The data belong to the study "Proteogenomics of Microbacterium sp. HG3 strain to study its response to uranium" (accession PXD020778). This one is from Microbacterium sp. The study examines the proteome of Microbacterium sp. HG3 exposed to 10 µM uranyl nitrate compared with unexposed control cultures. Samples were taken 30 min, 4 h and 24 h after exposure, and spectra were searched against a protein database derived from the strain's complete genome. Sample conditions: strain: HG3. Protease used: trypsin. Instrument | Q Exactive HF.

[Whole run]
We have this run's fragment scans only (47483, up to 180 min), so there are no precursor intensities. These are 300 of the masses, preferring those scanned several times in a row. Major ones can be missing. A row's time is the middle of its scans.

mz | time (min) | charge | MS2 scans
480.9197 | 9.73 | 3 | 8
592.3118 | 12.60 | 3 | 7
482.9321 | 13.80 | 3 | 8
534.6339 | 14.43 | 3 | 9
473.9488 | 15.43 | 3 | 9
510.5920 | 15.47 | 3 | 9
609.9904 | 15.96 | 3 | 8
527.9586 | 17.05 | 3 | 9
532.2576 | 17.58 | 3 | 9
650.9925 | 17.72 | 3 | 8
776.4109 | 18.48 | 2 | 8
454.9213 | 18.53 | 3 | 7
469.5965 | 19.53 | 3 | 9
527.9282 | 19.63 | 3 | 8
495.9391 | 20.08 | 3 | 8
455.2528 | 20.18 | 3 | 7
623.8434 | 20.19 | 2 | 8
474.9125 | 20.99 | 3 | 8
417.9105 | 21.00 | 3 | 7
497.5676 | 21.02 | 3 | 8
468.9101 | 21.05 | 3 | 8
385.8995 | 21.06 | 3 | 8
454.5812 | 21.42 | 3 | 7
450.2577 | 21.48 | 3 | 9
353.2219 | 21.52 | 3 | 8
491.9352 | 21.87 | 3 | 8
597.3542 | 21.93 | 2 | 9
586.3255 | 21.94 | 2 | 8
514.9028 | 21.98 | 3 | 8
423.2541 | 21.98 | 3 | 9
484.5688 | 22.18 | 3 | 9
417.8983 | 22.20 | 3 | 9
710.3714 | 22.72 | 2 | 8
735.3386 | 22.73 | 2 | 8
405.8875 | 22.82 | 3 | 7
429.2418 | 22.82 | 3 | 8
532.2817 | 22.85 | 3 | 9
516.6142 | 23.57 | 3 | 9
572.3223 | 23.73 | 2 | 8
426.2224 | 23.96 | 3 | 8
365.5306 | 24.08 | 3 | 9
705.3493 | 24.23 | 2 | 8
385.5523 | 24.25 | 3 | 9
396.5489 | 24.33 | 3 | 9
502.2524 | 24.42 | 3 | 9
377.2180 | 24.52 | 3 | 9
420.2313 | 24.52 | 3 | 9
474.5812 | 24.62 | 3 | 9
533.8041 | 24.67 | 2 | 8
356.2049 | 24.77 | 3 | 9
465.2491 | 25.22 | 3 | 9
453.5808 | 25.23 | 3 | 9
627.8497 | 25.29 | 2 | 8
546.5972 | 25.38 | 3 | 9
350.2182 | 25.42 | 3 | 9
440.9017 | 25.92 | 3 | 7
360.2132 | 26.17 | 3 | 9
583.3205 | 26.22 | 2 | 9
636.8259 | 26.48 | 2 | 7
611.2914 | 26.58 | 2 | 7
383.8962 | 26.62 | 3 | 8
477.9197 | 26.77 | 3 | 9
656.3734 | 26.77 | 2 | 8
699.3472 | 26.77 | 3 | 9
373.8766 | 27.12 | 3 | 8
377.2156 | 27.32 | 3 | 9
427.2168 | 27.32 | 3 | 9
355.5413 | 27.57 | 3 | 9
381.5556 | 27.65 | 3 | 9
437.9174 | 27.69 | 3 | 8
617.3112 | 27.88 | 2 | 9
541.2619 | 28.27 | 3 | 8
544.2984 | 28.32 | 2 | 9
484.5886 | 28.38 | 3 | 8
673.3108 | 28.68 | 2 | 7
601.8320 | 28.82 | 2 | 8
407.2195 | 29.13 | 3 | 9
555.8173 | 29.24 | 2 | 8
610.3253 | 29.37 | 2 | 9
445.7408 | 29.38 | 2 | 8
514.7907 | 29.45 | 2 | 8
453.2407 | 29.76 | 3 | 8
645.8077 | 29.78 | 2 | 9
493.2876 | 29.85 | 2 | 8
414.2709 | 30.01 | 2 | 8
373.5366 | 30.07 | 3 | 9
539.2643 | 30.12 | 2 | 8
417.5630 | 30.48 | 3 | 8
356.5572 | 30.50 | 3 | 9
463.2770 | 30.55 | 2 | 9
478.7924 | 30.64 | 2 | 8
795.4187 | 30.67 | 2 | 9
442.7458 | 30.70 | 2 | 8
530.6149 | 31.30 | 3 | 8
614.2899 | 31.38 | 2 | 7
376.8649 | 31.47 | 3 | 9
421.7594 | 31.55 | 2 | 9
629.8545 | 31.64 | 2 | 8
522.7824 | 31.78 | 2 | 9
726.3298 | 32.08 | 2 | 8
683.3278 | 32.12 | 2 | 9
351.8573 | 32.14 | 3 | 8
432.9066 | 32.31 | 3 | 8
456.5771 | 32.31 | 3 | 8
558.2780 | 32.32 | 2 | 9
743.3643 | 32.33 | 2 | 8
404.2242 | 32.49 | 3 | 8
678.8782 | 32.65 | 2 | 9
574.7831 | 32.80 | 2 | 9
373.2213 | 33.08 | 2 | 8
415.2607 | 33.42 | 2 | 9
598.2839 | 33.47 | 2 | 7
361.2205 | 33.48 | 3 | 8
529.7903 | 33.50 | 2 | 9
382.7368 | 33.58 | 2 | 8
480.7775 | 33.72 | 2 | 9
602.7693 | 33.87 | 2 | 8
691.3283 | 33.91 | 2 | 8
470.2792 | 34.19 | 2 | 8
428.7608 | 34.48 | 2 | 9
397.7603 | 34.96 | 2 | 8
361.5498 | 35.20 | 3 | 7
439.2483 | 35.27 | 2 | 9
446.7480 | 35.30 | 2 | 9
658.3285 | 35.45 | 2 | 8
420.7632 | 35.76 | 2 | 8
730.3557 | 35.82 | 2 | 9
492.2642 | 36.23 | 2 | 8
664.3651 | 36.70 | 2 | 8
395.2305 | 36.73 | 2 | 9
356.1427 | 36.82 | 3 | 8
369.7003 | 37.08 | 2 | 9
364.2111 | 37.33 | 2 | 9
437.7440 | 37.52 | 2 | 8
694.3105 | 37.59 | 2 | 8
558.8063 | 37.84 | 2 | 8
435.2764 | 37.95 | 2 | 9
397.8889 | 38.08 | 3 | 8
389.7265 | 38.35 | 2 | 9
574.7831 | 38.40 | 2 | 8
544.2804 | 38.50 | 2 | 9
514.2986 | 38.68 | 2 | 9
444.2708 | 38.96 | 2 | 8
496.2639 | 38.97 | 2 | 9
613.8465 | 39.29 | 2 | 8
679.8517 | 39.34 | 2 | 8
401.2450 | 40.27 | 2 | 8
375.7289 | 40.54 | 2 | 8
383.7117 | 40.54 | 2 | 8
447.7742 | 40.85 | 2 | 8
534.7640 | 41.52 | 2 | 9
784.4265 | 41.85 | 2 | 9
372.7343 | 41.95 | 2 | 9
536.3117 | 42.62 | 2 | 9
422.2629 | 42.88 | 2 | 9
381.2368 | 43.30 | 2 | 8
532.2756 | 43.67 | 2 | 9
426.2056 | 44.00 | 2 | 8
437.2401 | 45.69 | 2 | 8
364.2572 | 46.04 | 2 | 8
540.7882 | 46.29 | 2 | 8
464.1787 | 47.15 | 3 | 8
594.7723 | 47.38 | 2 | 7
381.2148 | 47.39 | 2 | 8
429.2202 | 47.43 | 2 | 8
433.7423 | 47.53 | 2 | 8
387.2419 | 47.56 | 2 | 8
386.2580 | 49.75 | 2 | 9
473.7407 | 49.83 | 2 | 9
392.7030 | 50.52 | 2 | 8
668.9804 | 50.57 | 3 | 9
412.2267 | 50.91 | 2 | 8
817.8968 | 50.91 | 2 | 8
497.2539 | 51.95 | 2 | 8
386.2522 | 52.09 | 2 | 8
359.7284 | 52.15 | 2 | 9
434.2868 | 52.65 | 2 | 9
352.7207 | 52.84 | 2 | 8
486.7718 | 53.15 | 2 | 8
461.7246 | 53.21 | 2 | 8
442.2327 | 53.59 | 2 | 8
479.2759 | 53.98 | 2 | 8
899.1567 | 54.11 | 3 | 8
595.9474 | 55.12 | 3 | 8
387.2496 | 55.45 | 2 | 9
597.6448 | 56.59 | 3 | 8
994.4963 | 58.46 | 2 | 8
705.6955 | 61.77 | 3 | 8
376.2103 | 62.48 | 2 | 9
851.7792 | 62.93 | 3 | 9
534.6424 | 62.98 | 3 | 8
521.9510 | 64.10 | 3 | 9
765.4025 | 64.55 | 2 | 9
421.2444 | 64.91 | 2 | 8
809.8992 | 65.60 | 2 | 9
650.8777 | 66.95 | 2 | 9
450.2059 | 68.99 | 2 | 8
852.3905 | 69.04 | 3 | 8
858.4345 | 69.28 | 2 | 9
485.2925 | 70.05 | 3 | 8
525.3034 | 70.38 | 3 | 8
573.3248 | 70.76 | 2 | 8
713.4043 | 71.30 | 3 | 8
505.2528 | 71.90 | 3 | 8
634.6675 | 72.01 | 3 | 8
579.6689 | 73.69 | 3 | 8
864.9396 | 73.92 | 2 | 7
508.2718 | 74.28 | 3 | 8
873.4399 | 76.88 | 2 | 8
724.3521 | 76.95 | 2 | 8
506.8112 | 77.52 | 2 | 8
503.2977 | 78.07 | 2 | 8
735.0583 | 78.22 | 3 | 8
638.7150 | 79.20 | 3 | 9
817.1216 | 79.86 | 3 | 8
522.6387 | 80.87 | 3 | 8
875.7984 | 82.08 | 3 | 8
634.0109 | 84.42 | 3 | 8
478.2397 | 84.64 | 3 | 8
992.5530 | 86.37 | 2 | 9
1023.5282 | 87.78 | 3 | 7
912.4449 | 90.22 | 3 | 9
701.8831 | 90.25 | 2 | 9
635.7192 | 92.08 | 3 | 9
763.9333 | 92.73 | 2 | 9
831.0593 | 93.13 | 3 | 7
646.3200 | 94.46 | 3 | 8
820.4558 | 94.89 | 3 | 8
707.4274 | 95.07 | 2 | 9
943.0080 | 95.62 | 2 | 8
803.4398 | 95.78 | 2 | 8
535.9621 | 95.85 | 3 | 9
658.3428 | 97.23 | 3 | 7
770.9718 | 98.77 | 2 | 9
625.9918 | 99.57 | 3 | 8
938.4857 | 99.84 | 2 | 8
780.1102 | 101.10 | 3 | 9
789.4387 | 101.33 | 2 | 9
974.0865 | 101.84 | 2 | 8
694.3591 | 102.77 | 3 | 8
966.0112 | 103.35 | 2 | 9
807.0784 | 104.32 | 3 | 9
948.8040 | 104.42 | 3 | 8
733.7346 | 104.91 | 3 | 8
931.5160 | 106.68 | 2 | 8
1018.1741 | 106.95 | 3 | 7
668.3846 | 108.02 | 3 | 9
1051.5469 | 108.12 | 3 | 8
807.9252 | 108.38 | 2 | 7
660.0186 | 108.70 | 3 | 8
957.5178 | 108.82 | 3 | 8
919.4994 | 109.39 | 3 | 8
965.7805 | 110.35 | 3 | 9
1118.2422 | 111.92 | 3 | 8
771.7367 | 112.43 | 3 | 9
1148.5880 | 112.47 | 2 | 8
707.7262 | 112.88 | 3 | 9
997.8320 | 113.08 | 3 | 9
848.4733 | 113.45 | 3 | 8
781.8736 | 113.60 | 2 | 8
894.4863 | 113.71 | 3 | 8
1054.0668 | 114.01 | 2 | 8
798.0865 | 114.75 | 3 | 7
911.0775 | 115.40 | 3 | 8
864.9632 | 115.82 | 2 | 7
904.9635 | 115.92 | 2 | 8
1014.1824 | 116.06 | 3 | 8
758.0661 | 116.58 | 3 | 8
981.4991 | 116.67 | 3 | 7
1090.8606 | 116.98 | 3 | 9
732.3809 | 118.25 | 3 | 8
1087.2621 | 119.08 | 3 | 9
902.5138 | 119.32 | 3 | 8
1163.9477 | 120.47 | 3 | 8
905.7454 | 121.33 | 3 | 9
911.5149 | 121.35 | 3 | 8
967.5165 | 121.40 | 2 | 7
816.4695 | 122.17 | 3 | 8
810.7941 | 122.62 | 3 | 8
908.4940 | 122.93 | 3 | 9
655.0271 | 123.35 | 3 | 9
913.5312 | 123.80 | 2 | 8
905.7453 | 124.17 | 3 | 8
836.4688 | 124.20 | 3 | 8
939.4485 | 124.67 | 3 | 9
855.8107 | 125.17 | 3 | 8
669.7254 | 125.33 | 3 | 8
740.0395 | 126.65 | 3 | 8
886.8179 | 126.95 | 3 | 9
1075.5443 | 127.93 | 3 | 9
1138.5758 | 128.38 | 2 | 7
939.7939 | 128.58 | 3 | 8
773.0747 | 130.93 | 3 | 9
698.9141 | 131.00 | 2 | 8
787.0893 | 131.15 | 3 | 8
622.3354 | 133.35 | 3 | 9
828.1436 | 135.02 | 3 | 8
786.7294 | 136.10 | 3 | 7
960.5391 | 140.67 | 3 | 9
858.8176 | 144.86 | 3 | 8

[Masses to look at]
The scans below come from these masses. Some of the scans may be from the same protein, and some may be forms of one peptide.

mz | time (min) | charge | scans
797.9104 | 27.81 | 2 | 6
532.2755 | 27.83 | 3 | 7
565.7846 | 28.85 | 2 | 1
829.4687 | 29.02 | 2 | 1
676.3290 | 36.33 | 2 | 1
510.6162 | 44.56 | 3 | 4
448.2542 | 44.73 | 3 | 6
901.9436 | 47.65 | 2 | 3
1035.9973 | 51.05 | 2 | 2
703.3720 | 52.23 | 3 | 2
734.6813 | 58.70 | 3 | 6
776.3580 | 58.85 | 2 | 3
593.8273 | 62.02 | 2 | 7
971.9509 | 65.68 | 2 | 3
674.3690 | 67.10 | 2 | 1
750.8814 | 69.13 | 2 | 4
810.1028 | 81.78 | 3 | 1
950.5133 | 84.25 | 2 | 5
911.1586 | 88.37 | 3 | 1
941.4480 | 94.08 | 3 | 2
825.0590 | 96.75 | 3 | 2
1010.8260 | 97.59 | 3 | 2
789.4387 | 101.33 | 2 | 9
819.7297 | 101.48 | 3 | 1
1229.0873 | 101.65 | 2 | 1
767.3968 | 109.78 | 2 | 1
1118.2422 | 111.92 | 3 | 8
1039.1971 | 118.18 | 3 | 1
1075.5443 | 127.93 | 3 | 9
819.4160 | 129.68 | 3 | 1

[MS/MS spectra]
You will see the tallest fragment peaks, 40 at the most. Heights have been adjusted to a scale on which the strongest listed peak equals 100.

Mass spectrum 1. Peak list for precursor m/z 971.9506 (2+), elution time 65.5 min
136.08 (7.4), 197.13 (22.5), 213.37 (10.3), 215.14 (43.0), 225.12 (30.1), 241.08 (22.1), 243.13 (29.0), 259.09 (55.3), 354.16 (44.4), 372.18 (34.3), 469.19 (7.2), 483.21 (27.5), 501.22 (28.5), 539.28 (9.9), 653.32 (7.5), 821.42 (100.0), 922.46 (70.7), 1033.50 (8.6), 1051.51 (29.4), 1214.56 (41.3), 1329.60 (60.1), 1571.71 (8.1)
Peptide: ELEELDYETPANSGFTK
Certainty: 99%
Identified fragments: y5 (539.28), y6 (653.32), y8 (821.42), y9 (922.46), y10 (1051.51), y11 (1214.56), y12 (1329.60), y14 (1571.71), b2 (243.13), b3 (372.18), b4 (501.22), y10-H2O (1033.50), b2-H2O (225.12), b3-H2O (354.16), b4-H2O (483.21), a2 (215.14), internal EE-H2O (241.08), internal EE (259.09), Imm-Y (136.08)

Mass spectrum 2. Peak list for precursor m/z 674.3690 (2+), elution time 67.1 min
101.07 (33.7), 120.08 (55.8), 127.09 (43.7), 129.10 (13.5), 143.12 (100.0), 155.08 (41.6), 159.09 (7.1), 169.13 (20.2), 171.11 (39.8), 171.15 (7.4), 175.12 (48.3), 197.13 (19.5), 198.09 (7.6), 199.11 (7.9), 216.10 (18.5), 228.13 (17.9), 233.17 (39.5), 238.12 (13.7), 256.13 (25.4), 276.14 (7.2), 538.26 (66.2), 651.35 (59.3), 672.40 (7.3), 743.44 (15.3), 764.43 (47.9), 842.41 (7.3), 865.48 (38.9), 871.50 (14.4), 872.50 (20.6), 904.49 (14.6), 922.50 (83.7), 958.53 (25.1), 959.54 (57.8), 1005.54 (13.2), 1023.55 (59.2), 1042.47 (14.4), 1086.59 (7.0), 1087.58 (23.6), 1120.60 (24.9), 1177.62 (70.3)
Peptide: AVGPTGTLISFER
Certainty: 99%
Identified fragments: y1 (175.12), y4 (538.26), y5 (651.35), y6 (764.43), y7 (865.48), y8 (922.50), y9 (1023.55), y10 (1120.60), y11 (1177.62), b2 (171.11), b3 (228.13), y8-H2O (904.49), y9-H2O (1005.54), a2 (143.12), internal GP-CO (127.09), internal GP (155.08), internal PT (199.11), internal GPT-H2O (238.12), internal GPT (256.13), Imm-F (120.08)
Likely interfering peptide: LFQSGAAEAILAR [z=2] - y6 (672.40), y7 (743.44), y9 (871.50), y10 (958.53), y11 (1086.59)

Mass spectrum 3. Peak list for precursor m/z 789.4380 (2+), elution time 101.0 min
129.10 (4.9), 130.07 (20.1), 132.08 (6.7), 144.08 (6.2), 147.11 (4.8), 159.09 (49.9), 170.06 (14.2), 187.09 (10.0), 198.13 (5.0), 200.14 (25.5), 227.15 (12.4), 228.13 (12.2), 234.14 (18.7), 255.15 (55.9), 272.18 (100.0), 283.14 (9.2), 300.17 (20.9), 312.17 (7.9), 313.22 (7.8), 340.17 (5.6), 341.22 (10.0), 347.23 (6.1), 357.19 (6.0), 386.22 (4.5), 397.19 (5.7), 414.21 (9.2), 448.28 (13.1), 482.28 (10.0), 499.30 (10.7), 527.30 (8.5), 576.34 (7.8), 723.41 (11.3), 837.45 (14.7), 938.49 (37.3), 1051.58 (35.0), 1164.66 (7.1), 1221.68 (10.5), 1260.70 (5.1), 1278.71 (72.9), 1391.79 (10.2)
Peptide: WLGGLLTNFQTISK
Certainty: 99%
Identified fragments: y1 (147.11), y2 (234.14), y3 (347.23), y4 (448.28), y5 (576.34), y6 (723.41), y7 (837.45), y8 (938.49), y9 (1051.58), y10 (1164.66), y11 (1221.68), y12 (1278.71), y13 (1391.79), b2 (300.17), b3 (357.19), b4 (414.21), b5 (527.30), y1-H2O (129.10), y12-H2O (1260.70), a2 (272.18), a4 (386.22), a5 (499.30), internal LGG (228.13), internal LGGL (341.22), Imm-W (159.09)

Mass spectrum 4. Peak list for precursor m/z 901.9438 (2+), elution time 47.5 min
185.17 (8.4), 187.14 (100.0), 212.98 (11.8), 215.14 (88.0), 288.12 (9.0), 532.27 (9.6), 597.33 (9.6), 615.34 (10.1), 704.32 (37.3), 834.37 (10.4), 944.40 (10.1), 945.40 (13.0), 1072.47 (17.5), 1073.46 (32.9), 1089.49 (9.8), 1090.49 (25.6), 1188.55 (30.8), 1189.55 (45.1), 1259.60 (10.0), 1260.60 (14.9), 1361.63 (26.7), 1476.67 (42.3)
Peptide: TLLDTAVQQEGDEQQK
Certainty: 90%
Identified fragments: y4 (532.27), y6 (704.32), y9 (1089.49), y10 (1188.55), y11 (1259.60), b2 (215.14), b6 (615.34), y8-NH3 (944.40), y9-NH3 (1072.47), b6-H2O (597.33), a2 (187.14), internal DTA (288.12), y10 isotope (1189.55), y11 isotope (1260.60)

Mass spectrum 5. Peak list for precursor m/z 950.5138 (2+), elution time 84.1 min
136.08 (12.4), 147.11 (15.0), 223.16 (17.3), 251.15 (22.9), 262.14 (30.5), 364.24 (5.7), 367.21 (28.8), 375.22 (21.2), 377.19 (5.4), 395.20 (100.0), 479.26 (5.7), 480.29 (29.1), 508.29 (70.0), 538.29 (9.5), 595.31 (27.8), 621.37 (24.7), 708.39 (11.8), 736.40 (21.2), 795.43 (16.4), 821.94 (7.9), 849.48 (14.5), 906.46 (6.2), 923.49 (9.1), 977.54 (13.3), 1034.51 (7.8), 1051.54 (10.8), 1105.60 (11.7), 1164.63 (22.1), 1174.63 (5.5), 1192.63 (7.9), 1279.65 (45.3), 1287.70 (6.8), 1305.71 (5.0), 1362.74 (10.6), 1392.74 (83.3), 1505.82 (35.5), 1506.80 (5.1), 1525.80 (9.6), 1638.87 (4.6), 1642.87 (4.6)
Peptide: SGIHIIDLQQSLGYIDK
Certainty: 99%
Identified fragments: y1 (147.11), y2 (262.14), y3 (375.22), y4 (538.29), y5 (595.31), y6 (708.39), y7 (795.43), y8 (923.49), y9 (1051.54), y10 (1164.63), y11 (1279.65), y12 (1392.74), y13 (1505.82), y14 (1642.87), y14++ (821.94), b4 (395.20), b5 (508.29), b6 (621.37), b7 (736.40), b8 (849.48), b9 (977.54), b10 (1105.60), b11 (1192.63), b12 (1305.71), b13 (1362.74), b14 (1525.80), b15 (1638.87), y8-NH3 (906.46), y9-NH3 (1034.51), b4-H2O (377.19), b11-H2O (1174.63), b12-H2O (1287.70), a4 (367.21), a5 (480.29), internal IH-CO (223.16), internal IH (251.15), internal IHI (364.24), internal HIID (479.26), Imm-Y (136.08)

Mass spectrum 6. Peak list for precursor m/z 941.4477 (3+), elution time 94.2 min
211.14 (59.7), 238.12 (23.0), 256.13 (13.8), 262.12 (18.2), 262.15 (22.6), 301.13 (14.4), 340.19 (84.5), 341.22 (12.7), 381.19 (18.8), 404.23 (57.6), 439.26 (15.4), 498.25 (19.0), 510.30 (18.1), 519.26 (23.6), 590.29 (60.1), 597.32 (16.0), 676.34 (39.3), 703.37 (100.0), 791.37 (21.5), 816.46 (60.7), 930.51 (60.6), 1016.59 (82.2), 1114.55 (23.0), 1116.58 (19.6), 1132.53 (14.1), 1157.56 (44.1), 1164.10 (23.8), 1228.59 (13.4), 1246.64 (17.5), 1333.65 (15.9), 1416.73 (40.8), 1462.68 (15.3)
Peptide: YDDYNGPRPALAAGMNWNLLADASAR
Certainty: 90%
Identified fragments: y4 (404.23), y5 (519.26), y6 (590.29), y7 (703.37), y8 (816.46), y9 (930.51), y10 (1116.58), internal NLL (341.22)

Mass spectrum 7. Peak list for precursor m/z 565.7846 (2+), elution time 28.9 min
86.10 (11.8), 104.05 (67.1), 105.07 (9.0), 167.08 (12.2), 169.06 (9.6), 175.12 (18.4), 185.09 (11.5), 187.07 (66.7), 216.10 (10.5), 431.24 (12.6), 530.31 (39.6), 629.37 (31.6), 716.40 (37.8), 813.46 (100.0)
Peptide: EGMPSVVQQR
Certainty: 99%
Identified fragments: y1 (175.12), y3 (431.24), y4 (530.31), y5 (629.37), y6 (716.40), y7 (813.46), b2 (187.07), b2-H2O (169.06), internal PS-H2O (167.08), internal PS (185.09), Imm-M (104.05)

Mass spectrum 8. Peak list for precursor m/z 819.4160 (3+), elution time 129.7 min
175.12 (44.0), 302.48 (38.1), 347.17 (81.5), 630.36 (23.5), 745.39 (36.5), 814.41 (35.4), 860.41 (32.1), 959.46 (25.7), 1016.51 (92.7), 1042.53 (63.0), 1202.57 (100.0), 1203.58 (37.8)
Peptide: PVGFDGAGIVEVLGEGVDDLAVGDR
Certainty: 90%
Identified fragments: y1 (175.12), y3 (347.17), y6 (630.36), y7 (745.39), y8 (860.41), y10 (1016.51), y12 (1202.57), b9 (814.41), b11 (1042.53)

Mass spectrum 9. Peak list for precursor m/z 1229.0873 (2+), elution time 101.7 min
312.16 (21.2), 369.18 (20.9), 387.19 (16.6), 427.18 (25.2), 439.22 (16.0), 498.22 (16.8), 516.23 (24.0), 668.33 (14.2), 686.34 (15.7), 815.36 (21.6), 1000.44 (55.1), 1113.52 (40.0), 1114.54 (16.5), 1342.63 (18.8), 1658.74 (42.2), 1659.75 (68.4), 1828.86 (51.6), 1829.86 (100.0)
Peptide: ESLDAIGIDTTLDIGQSASMYEK
Certainty: 90%
Identified fragments: y3 (439.22), y7 (815.36), y9 (1000.44), y10 (1113.52), y15 (1658.74), y17 (1828.86), b5 (516.23), b7 (686.34), b3-H2O (312.16), b4-H2O (427.18), b5-H2O (498.22), b7-H2O (668.33), y15 isotope (1659.75), y17 isotope (1829.86)

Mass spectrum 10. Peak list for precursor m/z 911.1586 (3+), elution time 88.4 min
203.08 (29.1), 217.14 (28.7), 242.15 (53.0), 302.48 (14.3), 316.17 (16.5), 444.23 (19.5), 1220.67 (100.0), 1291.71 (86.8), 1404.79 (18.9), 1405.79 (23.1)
Peptide: AMLQVAESGGQAALIAPTEVLAGQHLR
Certainty: 60%
Identified fragments: y11 (1220.67), y12 (1291.71), y13 (1404.79), b2 (203.08), b3 (316.17), b4 (444.23), internal LQ (242.15), y13 isotope (1405.79)

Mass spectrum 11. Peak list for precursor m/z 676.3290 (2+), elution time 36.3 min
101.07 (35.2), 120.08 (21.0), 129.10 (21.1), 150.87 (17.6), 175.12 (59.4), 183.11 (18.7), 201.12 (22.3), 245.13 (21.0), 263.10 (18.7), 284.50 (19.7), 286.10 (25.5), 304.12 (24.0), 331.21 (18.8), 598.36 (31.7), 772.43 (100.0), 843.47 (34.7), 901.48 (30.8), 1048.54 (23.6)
Peptide: STDFESSPAVGVR
Certainty: 99%
Identified fragments: y1 (175.12), y3 (331.21), y6 (598.36), y8 (772.43), y9 (901.48), y10 (1048.54), b3 (304.12), b3-H2O (286.10), internal DF (263.10), Imm-F (120.08)

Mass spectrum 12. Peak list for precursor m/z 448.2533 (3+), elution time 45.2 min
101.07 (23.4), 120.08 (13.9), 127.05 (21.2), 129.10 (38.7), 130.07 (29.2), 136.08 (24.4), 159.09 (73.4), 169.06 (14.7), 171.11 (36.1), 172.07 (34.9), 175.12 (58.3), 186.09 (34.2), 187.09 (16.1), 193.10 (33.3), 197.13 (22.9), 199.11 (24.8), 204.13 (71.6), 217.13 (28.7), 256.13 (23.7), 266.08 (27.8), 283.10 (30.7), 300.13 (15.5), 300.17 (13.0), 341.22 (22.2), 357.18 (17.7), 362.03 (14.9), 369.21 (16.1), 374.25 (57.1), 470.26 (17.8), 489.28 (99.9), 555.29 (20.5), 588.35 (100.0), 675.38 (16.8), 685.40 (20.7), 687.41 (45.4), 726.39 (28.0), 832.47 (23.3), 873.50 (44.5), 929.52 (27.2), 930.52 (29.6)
Peptide: TPSAIWVVDAKR
Certainty: 99%
Identified fragments: y1 (175.12), y3 (374.25), y4 (489.28), y5 (588.35), y6 (687.41), y7 (873.50), b2 (199.11), b4 (357.18), b5 (470.26), a2 (171.11), internal PSA (256.13), internal IW (300.17), internal PSAI (369.21), internal PSAIW (555.29), Imm-W (159.09)

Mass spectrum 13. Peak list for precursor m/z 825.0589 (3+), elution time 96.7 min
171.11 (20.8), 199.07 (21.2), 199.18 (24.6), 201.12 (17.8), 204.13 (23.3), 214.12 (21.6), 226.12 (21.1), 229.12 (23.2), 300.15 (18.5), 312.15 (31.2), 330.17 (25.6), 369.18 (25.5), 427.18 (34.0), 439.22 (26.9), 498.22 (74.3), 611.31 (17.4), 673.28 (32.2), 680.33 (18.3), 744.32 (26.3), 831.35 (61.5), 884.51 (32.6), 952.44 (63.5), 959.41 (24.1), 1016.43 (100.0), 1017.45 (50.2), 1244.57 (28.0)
Against scan 9, the neutral mass is about 15.99 Da heavier. Shared peaks include that scan's y3. Moved by the same mass: that scan's y7 to 831.35, y9 to 1016.43.
Peptide: ESLDAIGIDTTLDIGQSASM(ox)YEK
Certainty: 90%
Identified fragments: y3 (439.22), y5 (673.28), y6 (744.32), y7 (831.35), y8 (959.41), y9 (1016.43), b3 (330.17), y6-CH4SO (680.33), y9-CH4SO (952.44), b2-H2O (199.07), b3-H2O (312.15), b4-H2O (427.18), b5-H2O (498.22), internal IG (171.11), internal SL (201.12), internal LD (229.12), internal LDA (300.15)

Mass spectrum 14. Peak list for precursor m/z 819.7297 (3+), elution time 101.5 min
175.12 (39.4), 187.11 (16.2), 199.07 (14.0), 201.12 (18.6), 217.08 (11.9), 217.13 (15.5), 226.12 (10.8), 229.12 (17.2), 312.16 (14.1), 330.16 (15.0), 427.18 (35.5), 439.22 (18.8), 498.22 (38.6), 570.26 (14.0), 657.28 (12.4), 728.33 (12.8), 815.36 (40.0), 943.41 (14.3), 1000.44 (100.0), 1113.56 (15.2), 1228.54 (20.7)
Same neutral mass as scan 9, at another charge and at about the same time. Shared peaks include that scan's y3, y7 and y9.
Peptide: ESLDAIGIDTTLDIGQSASMYEK
Certainty: 90%
Identified fragments: y3 (439.22), y4 (570.26), y5 (657.28), y6 (728.33), y7 (815.36), y8 (943.41), y9 (1000.44), y11 (1228.54), b2 (217.08), b3 (330.16), b2-H2O (199.07), b3-H2O (312.16), b4-H2O (427.18), b5-H2O (498.22), internal SL (201.12), internal LD (229.12)

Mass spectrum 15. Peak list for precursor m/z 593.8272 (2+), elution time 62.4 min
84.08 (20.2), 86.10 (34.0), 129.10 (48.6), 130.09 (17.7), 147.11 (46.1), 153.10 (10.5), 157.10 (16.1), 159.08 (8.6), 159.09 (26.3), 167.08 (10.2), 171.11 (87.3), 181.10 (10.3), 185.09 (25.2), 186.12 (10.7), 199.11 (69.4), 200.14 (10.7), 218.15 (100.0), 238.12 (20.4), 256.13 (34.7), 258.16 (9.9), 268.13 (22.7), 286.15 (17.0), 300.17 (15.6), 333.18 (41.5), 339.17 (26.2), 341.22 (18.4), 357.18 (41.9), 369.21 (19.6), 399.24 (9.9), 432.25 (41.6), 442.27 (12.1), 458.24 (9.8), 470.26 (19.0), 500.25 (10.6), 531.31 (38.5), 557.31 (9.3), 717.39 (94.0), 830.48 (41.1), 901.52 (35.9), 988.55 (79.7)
Compared with scan 12, the neutral mass is about 156.10 Da lighter. Recurring here: that scan's b2, b4 and b5. Moved by the same mass: scan 12's y3 to 218.15 (y2 here), y4 to 333.18 (y3 here), y5 to 432.25 (y4 here), y6 to 531.31 (y5 here), y7 to 717.39 (y6 here).
Peptide: TPSAIWVVDAK
Certainty: 99%
Identified fragments: y1 (147.11), y2 (218.15), y3 (333.18), y4 (432.25), y5 (531.31), y6 (717.39), y7 (830.48), y8 (901.52), y9 (988.55), b2 (199.11), b4 (357.18), b5 (470.26), y1-H2O (129.10), y1-NH3 (130.09), y2-H2O (200.14), b2-H2O (181.10), b3-H2O (268.13), b4-H2O (339.17), a2 (171.11), a5 (442.27), internal PS-CO (157.10), internal SA (159.08), internal PS-H2O (167.08), internal PS (185.09), internal PSA-H2O (238.12), internal PSA (256.13), internal IW (300.17), internal PSAI (369.21), internal IWV (399.24), internal SAIW (458.24), Imm-K-NH3 (84.08), Imm-L/I (86.10), Imm-W (159.09)

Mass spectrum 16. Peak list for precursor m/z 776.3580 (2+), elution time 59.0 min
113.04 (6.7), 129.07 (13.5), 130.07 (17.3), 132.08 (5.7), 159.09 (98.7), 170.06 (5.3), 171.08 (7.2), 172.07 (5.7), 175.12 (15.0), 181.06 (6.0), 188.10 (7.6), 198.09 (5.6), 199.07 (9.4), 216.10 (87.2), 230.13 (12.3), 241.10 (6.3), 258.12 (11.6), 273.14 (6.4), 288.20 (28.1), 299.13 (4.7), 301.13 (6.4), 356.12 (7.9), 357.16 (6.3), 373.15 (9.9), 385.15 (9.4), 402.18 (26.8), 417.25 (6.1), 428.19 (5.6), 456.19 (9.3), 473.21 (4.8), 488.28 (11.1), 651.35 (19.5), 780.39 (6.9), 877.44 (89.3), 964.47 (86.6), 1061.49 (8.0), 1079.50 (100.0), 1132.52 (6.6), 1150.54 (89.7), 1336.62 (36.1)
Peptide: TNWADSPEYAELR
Certainty: 99%
Identified fragments: y1 (175.12), y2 (288.20), y3 (417.25), y4 (488.28), y5 (651.35), y6 (780.39), y7 (877.44), y8 (964.47), y9 (1079.50), y10 (1150.54), y11 (1336.62), b2 (216.10), b3 (402.18), b4 (473.21), y9-H2O (1061.49), y10-H2O (1132.52), b2-H2O (198.09), b2-NH3 (199.07), b3-NH3 (385.15), b4-NH3 (456.19), a2 (188.10), internal WA-CO (230.13), internal WA (258.12), internal NW (301.13), internal WAD (373.15), Imm-W (159.09)

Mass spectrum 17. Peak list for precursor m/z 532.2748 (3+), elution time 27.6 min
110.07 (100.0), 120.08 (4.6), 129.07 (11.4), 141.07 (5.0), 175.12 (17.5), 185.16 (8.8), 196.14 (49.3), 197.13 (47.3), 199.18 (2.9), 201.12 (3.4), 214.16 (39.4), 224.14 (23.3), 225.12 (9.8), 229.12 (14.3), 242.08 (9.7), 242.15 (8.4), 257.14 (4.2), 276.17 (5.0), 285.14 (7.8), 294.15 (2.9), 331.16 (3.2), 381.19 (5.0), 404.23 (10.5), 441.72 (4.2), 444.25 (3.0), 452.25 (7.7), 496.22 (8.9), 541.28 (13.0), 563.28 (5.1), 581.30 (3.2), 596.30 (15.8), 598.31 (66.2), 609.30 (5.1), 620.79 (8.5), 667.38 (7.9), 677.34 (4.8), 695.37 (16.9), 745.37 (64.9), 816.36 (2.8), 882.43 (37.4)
Peptide: QLLDSGVHFGHQTR
Certainty: 99%
Identified fragments: y1 (175.12), y2 (276.17), y3 (404.23), y4 (541.28), y5 (598.31), y6 (745.37), y7 (882.43), y7++ (441.72), y10++ (563.28), y11++ (620.79), y12++ (677.34), b2 (242.15), b11++ (596.30), b2-H2O (224.14), b2-NH3 (225.12), b4-H2O (452.25), b7-H2O (695.37), a2 (214.16), internal LD-CO (201.12), internal LD (229.12), internal HF-CO (257.14), internal HF (285.14), internal GVH (294.15), internal SGVH (381.19), Imm-H (110.07), Imm-F (120.08)

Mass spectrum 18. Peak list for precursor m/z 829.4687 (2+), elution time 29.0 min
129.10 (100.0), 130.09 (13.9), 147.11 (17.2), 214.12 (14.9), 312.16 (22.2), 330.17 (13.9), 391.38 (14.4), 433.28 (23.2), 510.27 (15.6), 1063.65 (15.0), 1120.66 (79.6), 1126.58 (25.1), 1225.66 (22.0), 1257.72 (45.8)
Peptide: ETVAHGGTILFVGTKK
Certainty: 90%
Identified fragments: y1 (147.11), y4 (433.28), y10 (1063.65), y11 (1120.66), y12 (1257.72), b3 (330.17), b11 (1126.58), b12 (1225.66), y1-H2O (129.10), y1-NH3 (130.09), b3-H2O (312.16)

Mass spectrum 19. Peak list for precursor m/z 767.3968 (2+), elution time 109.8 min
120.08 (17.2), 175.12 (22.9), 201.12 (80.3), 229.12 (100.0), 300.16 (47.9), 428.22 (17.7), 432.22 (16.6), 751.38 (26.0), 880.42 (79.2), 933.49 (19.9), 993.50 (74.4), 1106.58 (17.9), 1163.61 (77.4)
Peptide: DIAAGLLEATFGAER
Certainty: 99%
Identified fragments: y1 (175.12), y4 (432.22), y7 (751.38), y8 (880.42), y9 (993.50), y10 (1106.58), y11 (1163.61), b2 (229.12), b3 (300.16), b5 (428.22), a2 (201.12), Imm-F (120.08)

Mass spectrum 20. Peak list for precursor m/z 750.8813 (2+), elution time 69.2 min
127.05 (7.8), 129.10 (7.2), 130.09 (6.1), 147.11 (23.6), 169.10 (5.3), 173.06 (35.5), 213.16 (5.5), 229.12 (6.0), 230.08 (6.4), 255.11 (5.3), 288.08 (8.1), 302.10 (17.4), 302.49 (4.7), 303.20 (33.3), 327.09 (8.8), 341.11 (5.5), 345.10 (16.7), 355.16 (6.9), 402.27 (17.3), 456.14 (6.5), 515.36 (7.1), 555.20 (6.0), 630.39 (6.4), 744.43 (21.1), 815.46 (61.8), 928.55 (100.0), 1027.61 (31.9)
Peptide: GDGDEVLANDLVGVK
Certainty: 99%
Identified fragments: y1 (147.11), y3 (303.20), y4 (402.27), y5 (515.36), y6 (630.39), y7 (744.43), y8 (815.46), y9 (928.55), y10 (1027.61), b2 (173.06), b3 (230.08), b4 (345.10), y1-H2O (129.10), y1-NH3 (130.09), b4-H2O (327.09), b5-H2O (456.14), b6-H2O (555.20), internal EV (229.12), internal DGD (288.08), internal GDE (302.10)

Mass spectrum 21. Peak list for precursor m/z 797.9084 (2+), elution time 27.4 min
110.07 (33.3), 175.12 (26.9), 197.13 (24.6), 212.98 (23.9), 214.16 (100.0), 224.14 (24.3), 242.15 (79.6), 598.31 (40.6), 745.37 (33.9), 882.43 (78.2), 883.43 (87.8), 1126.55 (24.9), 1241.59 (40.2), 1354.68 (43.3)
Same neutral mass as scan 17, at another charge and at about the same time. Recurring here: that scan's b2, y1, y5, y6 and y7.
Peptide: QLLDSGVHFGHQTR
Certainty: 90%
Identified fragments: y1 (175.12), y5 (598.31), y6 (745.37), y7 (882.43), b2 (242.15), b2-H2O (224.14), a2 (214.16), Imm-H (110.07), y7 isotope (883.43)

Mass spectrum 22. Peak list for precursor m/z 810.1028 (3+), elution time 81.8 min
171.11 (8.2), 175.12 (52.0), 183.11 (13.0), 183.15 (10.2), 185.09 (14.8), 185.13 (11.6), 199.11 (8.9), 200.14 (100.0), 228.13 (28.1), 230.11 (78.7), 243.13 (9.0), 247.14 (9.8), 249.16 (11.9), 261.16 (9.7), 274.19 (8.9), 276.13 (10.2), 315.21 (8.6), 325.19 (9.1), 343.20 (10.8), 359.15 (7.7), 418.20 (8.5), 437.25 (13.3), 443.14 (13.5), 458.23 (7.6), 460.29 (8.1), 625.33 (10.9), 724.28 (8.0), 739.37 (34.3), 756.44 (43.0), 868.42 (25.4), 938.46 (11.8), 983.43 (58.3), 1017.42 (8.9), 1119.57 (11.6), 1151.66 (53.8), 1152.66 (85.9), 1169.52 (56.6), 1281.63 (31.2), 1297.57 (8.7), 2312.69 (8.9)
Peptide: unknown

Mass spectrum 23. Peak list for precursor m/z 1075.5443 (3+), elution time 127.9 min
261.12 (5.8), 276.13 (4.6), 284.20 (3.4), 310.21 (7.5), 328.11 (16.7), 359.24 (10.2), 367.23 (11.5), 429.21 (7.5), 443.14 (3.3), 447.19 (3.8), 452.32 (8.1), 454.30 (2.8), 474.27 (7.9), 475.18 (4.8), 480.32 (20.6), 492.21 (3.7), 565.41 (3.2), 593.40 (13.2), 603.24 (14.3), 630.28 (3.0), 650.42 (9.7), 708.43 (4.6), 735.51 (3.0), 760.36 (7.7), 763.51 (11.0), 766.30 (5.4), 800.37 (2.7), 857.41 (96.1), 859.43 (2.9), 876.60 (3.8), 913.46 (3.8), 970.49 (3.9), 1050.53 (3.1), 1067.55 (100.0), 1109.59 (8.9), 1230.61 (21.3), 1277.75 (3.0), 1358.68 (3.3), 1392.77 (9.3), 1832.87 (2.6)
Peptide: LGIPVIGILDTNADPDDFQYPIPGNDDAIR
Certainty: 99%
Identified fragments: y3 (359.24), y4 (474.27), y7 (760.36), y8 (857.41), y8++ (429.21), y9 (970.49), y10 (1067.55), y11 (1230.61), y12 (1358.68), b3 (284.20), b5 (480.32), b6 (593.40), b7 (650.42), b8 (763.51), b9 (876.60), b13 (1277.75), b14 (1392.77), y10-NH3 (1050.53), a5 (452.32), a6 (565.41), a8 (735.51), internal YP (261.12), internal FQ (276.13), internal IPV (310.21), internal DPD (328.11), internal GIPV (367.23), internal DPDD (443.14), internal PDDF (475.18), internal PDDFQ (603.24), internal PDDFQY (766.30)

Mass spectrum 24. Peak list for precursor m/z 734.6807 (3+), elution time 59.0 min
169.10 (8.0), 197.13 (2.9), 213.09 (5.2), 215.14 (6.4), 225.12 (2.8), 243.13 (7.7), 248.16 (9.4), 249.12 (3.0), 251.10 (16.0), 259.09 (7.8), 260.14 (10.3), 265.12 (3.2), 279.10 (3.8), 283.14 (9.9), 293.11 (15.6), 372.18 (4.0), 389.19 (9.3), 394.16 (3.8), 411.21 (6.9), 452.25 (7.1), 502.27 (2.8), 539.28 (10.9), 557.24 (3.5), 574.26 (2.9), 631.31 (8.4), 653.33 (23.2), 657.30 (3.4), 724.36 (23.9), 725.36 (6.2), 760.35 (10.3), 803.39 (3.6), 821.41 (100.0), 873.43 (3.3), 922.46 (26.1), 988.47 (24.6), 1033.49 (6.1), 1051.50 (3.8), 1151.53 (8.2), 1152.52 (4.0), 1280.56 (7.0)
Compared with scan 1, the neutral mass is about 259.13 Da heavier. The peaks in common include that scan's y5, y6, y8, y9 and y10. Moved by the same mass: scan 1's b2 to 502.27 (b4 here), b3 to 631.31 (b5 here), b4 to 760.35 (b6 here).
Peptide: MKELEELDYETPANSGFTK
Certainty: 99%
Identified fragments: y2 (248.16), y4 (452.25), y5 (539.28), y6 (653.33), y7 (724.36), y8 (821.41), y8++ (411.21), y9 (922.46), y10 (1051.50), b2 (260.14), b3 (389.19), b4 (502.27), b5 (631.31), b6 (760.35), b7 (873.43), b8 (988.47), b9 (1151.53), b10 (1280.56), y8-H2O (803.39), y10-H2O (1033.49), internal PA (169.10), internal EL-CO (215.14), internal EL-H2O (225.12), internal EL (243.13), internal FT (249.12), internal DY-CO (251.10), internal EE (259.09), internal YE-CO (265.12), internal DY (279.10), internal PAN (283.14), internal YE (293.11), internal ELE (372.18), internal YET (394.16), internal PANSGF (574.26)

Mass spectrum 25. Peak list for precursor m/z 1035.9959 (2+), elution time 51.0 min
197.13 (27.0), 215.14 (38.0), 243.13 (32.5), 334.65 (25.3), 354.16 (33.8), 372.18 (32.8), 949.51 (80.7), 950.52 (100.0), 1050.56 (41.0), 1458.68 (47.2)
Against scan 1, the neutral mass is about 128.09 Da heavier. Shared peaks include scan 1's b2 and b3. Moved by the same mass: that scan's y8 to 949.51 (y9 here), y9 to 1050.56 (y10 here).
Peptide: ELEELDYETPANSGFTKK
Certainty: 60%
Identified fragments: y9 (949.51), y10 (1050.56), b2 (243.13), b3 (372.18), b3-H2O (354.16), a2 (215.14)

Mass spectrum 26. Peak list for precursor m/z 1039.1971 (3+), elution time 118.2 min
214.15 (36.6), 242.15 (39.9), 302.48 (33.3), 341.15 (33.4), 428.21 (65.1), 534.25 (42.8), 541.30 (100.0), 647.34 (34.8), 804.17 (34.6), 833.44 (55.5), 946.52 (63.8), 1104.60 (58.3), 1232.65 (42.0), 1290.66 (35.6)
Peptide: GALADIPDPALQASLYETGGASAISVLTEER
Certainty: 90%
Identified fragments: y4 (534.25), y5 (647.34), y7 (833.44), y8 (946.52), y10 (1104.60), y12 (1232.65), b3 (242.15), b5 (428.21), b6 (541.30)

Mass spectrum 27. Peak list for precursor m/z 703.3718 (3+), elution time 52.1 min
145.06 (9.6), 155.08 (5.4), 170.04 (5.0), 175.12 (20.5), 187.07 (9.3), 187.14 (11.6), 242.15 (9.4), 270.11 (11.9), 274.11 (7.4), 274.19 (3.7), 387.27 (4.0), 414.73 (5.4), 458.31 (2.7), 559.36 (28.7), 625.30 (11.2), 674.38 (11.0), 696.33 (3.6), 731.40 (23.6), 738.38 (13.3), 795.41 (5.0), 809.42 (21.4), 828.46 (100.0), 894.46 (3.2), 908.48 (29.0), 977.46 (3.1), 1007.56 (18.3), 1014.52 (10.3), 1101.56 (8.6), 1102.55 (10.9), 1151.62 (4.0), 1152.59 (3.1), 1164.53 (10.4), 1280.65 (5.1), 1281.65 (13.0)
Peptide: ITGTDHIAVVSGEPGDTALVR
Certainty: 99%
Identified fragments: y1 (175.12), y2 (274.19), y3 (387.27), y4 (458.31), y5 (559.36), y6 (674.38), y7 (731.40), y8 (828.46), y8++ (414.73), y10 (1014.52), y11 (1101.56), b6 (625.30), b7 (738.38), b8 (809.42), b9 (908.48), b10 (1007.56), b12 (1151.62), b13 (1280.65), a2 (187.14), internal SG (145.06), internal PG (155.08), internal GE (187.07), internal PGD (270.11), internal GTD (274.11)

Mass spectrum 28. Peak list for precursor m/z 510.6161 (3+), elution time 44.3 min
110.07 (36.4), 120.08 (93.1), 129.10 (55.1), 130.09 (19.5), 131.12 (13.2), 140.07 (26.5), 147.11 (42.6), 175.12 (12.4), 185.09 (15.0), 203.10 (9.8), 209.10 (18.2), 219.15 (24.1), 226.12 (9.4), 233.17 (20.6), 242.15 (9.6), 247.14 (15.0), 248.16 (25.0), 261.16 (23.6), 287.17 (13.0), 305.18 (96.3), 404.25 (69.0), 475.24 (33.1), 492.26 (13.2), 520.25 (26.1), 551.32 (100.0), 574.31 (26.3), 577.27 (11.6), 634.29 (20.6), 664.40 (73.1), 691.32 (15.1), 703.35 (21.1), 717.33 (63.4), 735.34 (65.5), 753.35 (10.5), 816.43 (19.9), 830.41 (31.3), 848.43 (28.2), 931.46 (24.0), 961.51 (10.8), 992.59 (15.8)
Compared with scan 18, this peptide measures about 128.10 Da lighter. Shared peaks include scan 18's y1. Moved by the same mass: that scan's y4 to 305.18 (y3 here), y11 to 992.59 (y10 here).
Peptide: ETVAHGGTILFVGTK
Certainty: 99%
Identified fragments: y1 (147.11), y2 (248.16), y3 (305.18), y4 (404.25), y5 (551.32), y6 (664.40), y10 (992.59), b8 (753.35), y1-H2O (129.10), y1-NH3 (130.09), y3-H2O (287.17), b5-H2O (520.25), b6-H2O (577.27), b7-H2O (634.29), b8-H2O (735.34), b9-H2O (848.43), b10-H2O (961.51), a2 (203.10), internal AH (209.10), internal FV-CO (219.15), internal LF-CO (233.17), internal FV (247.14), internal LF (261.16), Imm-H (110.07), Imm-F (120.08)
Likely interfering peptide: IQDDKDLEVWNR [z=3] - y1 (175.12), b2 (242.15), y3 (475.24), y4 (574.31), y5 (703.35), y6 (816.43), y7 (931.46)

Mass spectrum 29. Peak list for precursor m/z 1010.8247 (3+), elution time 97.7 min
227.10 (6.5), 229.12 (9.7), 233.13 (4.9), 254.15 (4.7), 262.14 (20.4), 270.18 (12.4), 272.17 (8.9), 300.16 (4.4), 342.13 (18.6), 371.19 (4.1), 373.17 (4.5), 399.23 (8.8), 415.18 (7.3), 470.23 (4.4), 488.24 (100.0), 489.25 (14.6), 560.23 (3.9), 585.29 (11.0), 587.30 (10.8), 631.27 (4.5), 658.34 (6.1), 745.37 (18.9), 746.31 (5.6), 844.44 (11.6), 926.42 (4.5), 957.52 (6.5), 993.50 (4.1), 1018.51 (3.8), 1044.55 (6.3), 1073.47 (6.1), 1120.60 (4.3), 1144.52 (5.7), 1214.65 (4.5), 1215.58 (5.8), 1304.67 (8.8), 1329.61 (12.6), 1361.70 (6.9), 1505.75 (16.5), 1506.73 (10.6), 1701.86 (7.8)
Peptide: AVVEADPEDFAANPVGSGPYSLVSAVPEDK
Certainty: 99%
Identified fragments: y2 (262.14), y4 (488.24), y5 (587.30), y6 (658.34), y7 (745.37), y8 (844.44), y9 (957.52), y10 (1044.55), y12 (1304.67), y13 (1361.70), y15 (1505.75), y17 (1701.86), b3 (270.18), b4 (399.23), b6 (585.29), b9 (926.42), b10 (1073.47), b11 (1144.52), b13 (1329.61), y3-H2O (373.17), y4-H2O (470.23), internal PE (227.10), internal VE (229.12), internal PVG (254.15), internal VEA (300.16), internal DPE (342.13), internal VEAD (415.18), internal PEDFA (560.23), internal PEDFAA (631.27)

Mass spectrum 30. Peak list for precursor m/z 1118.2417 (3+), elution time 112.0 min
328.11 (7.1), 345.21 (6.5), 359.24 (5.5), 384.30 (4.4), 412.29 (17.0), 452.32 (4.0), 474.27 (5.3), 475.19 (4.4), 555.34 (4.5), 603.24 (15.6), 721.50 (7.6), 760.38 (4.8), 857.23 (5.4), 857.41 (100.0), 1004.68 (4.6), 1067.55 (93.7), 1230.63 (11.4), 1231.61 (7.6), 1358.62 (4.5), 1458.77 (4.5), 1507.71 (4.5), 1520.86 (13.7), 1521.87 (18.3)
Relative to scan 23, the neutral mass is about 128.09 Da heavier. The peaks in common include scan 23's y3, y4, y8 and y10. Moved by the same mass: that scan's b3 to 412.29 (b4 here), b6 to 721.50 (b7 here), b9 to 1004.68 (b10 here), b14 to 1520.86 (b15 here).
Peptide: KLGIPVIGILDTNADPDDFQYPIPGNDDAIR
Certainty: 90%
Identified fragments: y3 (359.24), y4 (474.27), y8 (857.41), y10 (1067.55), b4 (412.29), b7 (721.50), b10 (1004.68), b15 (1520.86), a4 (384.30), internal DPD (328.11), internal PDDFQ (603.24), b15 isotope (1521.87)

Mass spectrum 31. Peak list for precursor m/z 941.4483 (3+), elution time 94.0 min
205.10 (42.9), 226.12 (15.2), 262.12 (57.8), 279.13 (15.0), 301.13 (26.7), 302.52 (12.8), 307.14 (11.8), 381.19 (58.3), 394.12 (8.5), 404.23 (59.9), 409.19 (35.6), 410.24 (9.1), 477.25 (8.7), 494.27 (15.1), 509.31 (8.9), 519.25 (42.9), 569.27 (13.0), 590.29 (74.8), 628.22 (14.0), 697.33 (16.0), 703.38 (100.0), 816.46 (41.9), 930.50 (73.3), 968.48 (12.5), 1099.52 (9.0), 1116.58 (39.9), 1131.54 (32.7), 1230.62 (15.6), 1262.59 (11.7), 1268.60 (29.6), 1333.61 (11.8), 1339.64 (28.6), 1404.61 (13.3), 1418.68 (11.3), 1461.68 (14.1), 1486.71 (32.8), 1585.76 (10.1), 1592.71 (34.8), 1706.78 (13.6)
Same precursor as scan 6 and at about the same time. The peaks in common include that scan's y4, y5, y6, y7, y8, y9 and y10.
Peptide: YDDYNGPRPALAAGMNWNLLADASAR
Certainty: 99%
Identified fragments: y4 (404.23), y5 (519.25), y6 (590.29), y7 (703.38), y8 (816.46), y9 (930.50), y10 (1116.58), y11 (1230.62), y13 (1418.68), b3 (394.12), b11 (1262.59), b12 (1333.61), b14 (1461.68), b15 (1592.71), b16 (1706.78), internal NW (301.13)

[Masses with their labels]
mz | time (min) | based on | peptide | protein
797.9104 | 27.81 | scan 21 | QLLDSGVHFGHQTR | rpsB
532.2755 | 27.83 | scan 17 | QLLDSGVHFGHQTR | rpsB
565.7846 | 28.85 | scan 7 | EGMPSVVQQR | -
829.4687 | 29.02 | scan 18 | ETVAHGGTILFVGTKK | rpsB
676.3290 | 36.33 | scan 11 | STDFESSPAVGVR | -
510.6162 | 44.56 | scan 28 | ETVAHGGTILFVGTK | rpsB
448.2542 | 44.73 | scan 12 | TPSAIWVVDAKR | rpsB
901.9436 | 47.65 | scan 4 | TLLDTAVQQEGDEQQK | ABC transporter substrate-binding protein (A0A4Y4B3E1)
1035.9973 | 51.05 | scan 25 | ELEELDYETPANSGFTKK (uncertain) | rpsB, if the peptide is right
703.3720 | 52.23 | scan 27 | ITGTDHIAVVSGEPGDTALVR | -
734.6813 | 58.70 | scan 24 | MKELEELDYETPANSGFTK | rpsB
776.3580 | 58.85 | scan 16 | TNWADSPEYAELR | ABC transporter substrate-binding protein (A0A4Y4B3E1)
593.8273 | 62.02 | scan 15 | TPSAIWVVDAK | rpsB
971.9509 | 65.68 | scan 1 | ELEELDYETPANSGFTK | rpsB
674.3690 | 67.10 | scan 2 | AVGPTGTLISFER | -
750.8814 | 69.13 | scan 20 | GDGDEVLANDLVGVK | -
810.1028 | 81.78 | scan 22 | unknown | -
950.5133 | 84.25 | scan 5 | SGIHIIDLQQSLGYIDK | rpsB
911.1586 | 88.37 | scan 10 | AMLQVAESGGQAALIAPTEVLAGQHLR (uncertain) | Probable DNA 3'-5' helicase RecG (A0AAD3X4R3), if the peptide is right
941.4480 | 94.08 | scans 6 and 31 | YDDYNGPRPALAAGMNWNLLADASAR | ABC transporter substrate-binding protein (A0A4Y4B3E1)
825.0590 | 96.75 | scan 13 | ESLDAIGIDTTLDIGQSASM(ox)YEK | ABC transporter substrate-binding protein (A0A4Y4B3E1)
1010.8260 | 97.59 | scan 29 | AVVEADPEDFAANPVGSGPYSLVSAVPEDK | ABC transporter substrate-binding protein (A0A4Y4B3E1)
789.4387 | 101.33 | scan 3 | WLGGLLTNFQTISK | rpsB
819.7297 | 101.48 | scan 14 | ESLDAIGIDTTLDIGQSASMYEK | ABC transporter substrate-binding protein (A0A4Y4B3E1)
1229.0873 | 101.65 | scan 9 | ESLDAIGIDTTLDIGQSASMYEK | ABC transporter substrate-binding protein (A0A4Y4B3E1)
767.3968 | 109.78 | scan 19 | DIAAGLLEATFGAER | fliG
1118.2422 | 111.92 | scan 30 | KLGIPVIGILDTNADPDDFQYPIPGNDDAIR | rpsB
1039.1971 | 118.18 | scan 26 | GALADIPDPALQASLYETGGASAISVLTEER | -
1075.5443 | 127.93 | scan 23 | LGIPVIGILDTNADPDDFQYPIPGNDDAIR | rpsB
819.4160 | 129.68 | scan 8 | PVGFDGAGIVEVLGEGVDDLAVGDR | -

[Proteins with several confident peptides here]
- Scans 1, 3, 5, 12, 15, 17, 18, 21, 23, 24, 28 and 30: 11 peptides of 30S ribosomal protein S2 (rpsB, A0ACD4B1K3, Microbacterium maritypicum). These scans cover residues 8-21, 36-52, 59-74, 96-109, 114-132, 158-169 and 179-209 of its 316 residues. Scan 25 may belong here too.
- Scans 4, 6, 9, 13, 14, 16, 29 and 31: 5 peptides of ABC transporter substrate-binding protein (MLI01_02740, A0A4Y4B3E1, Microbacterium maritypicum). These scans cover residues 192-221, 227-252, 389-411 and 451-479 of its 532 residues.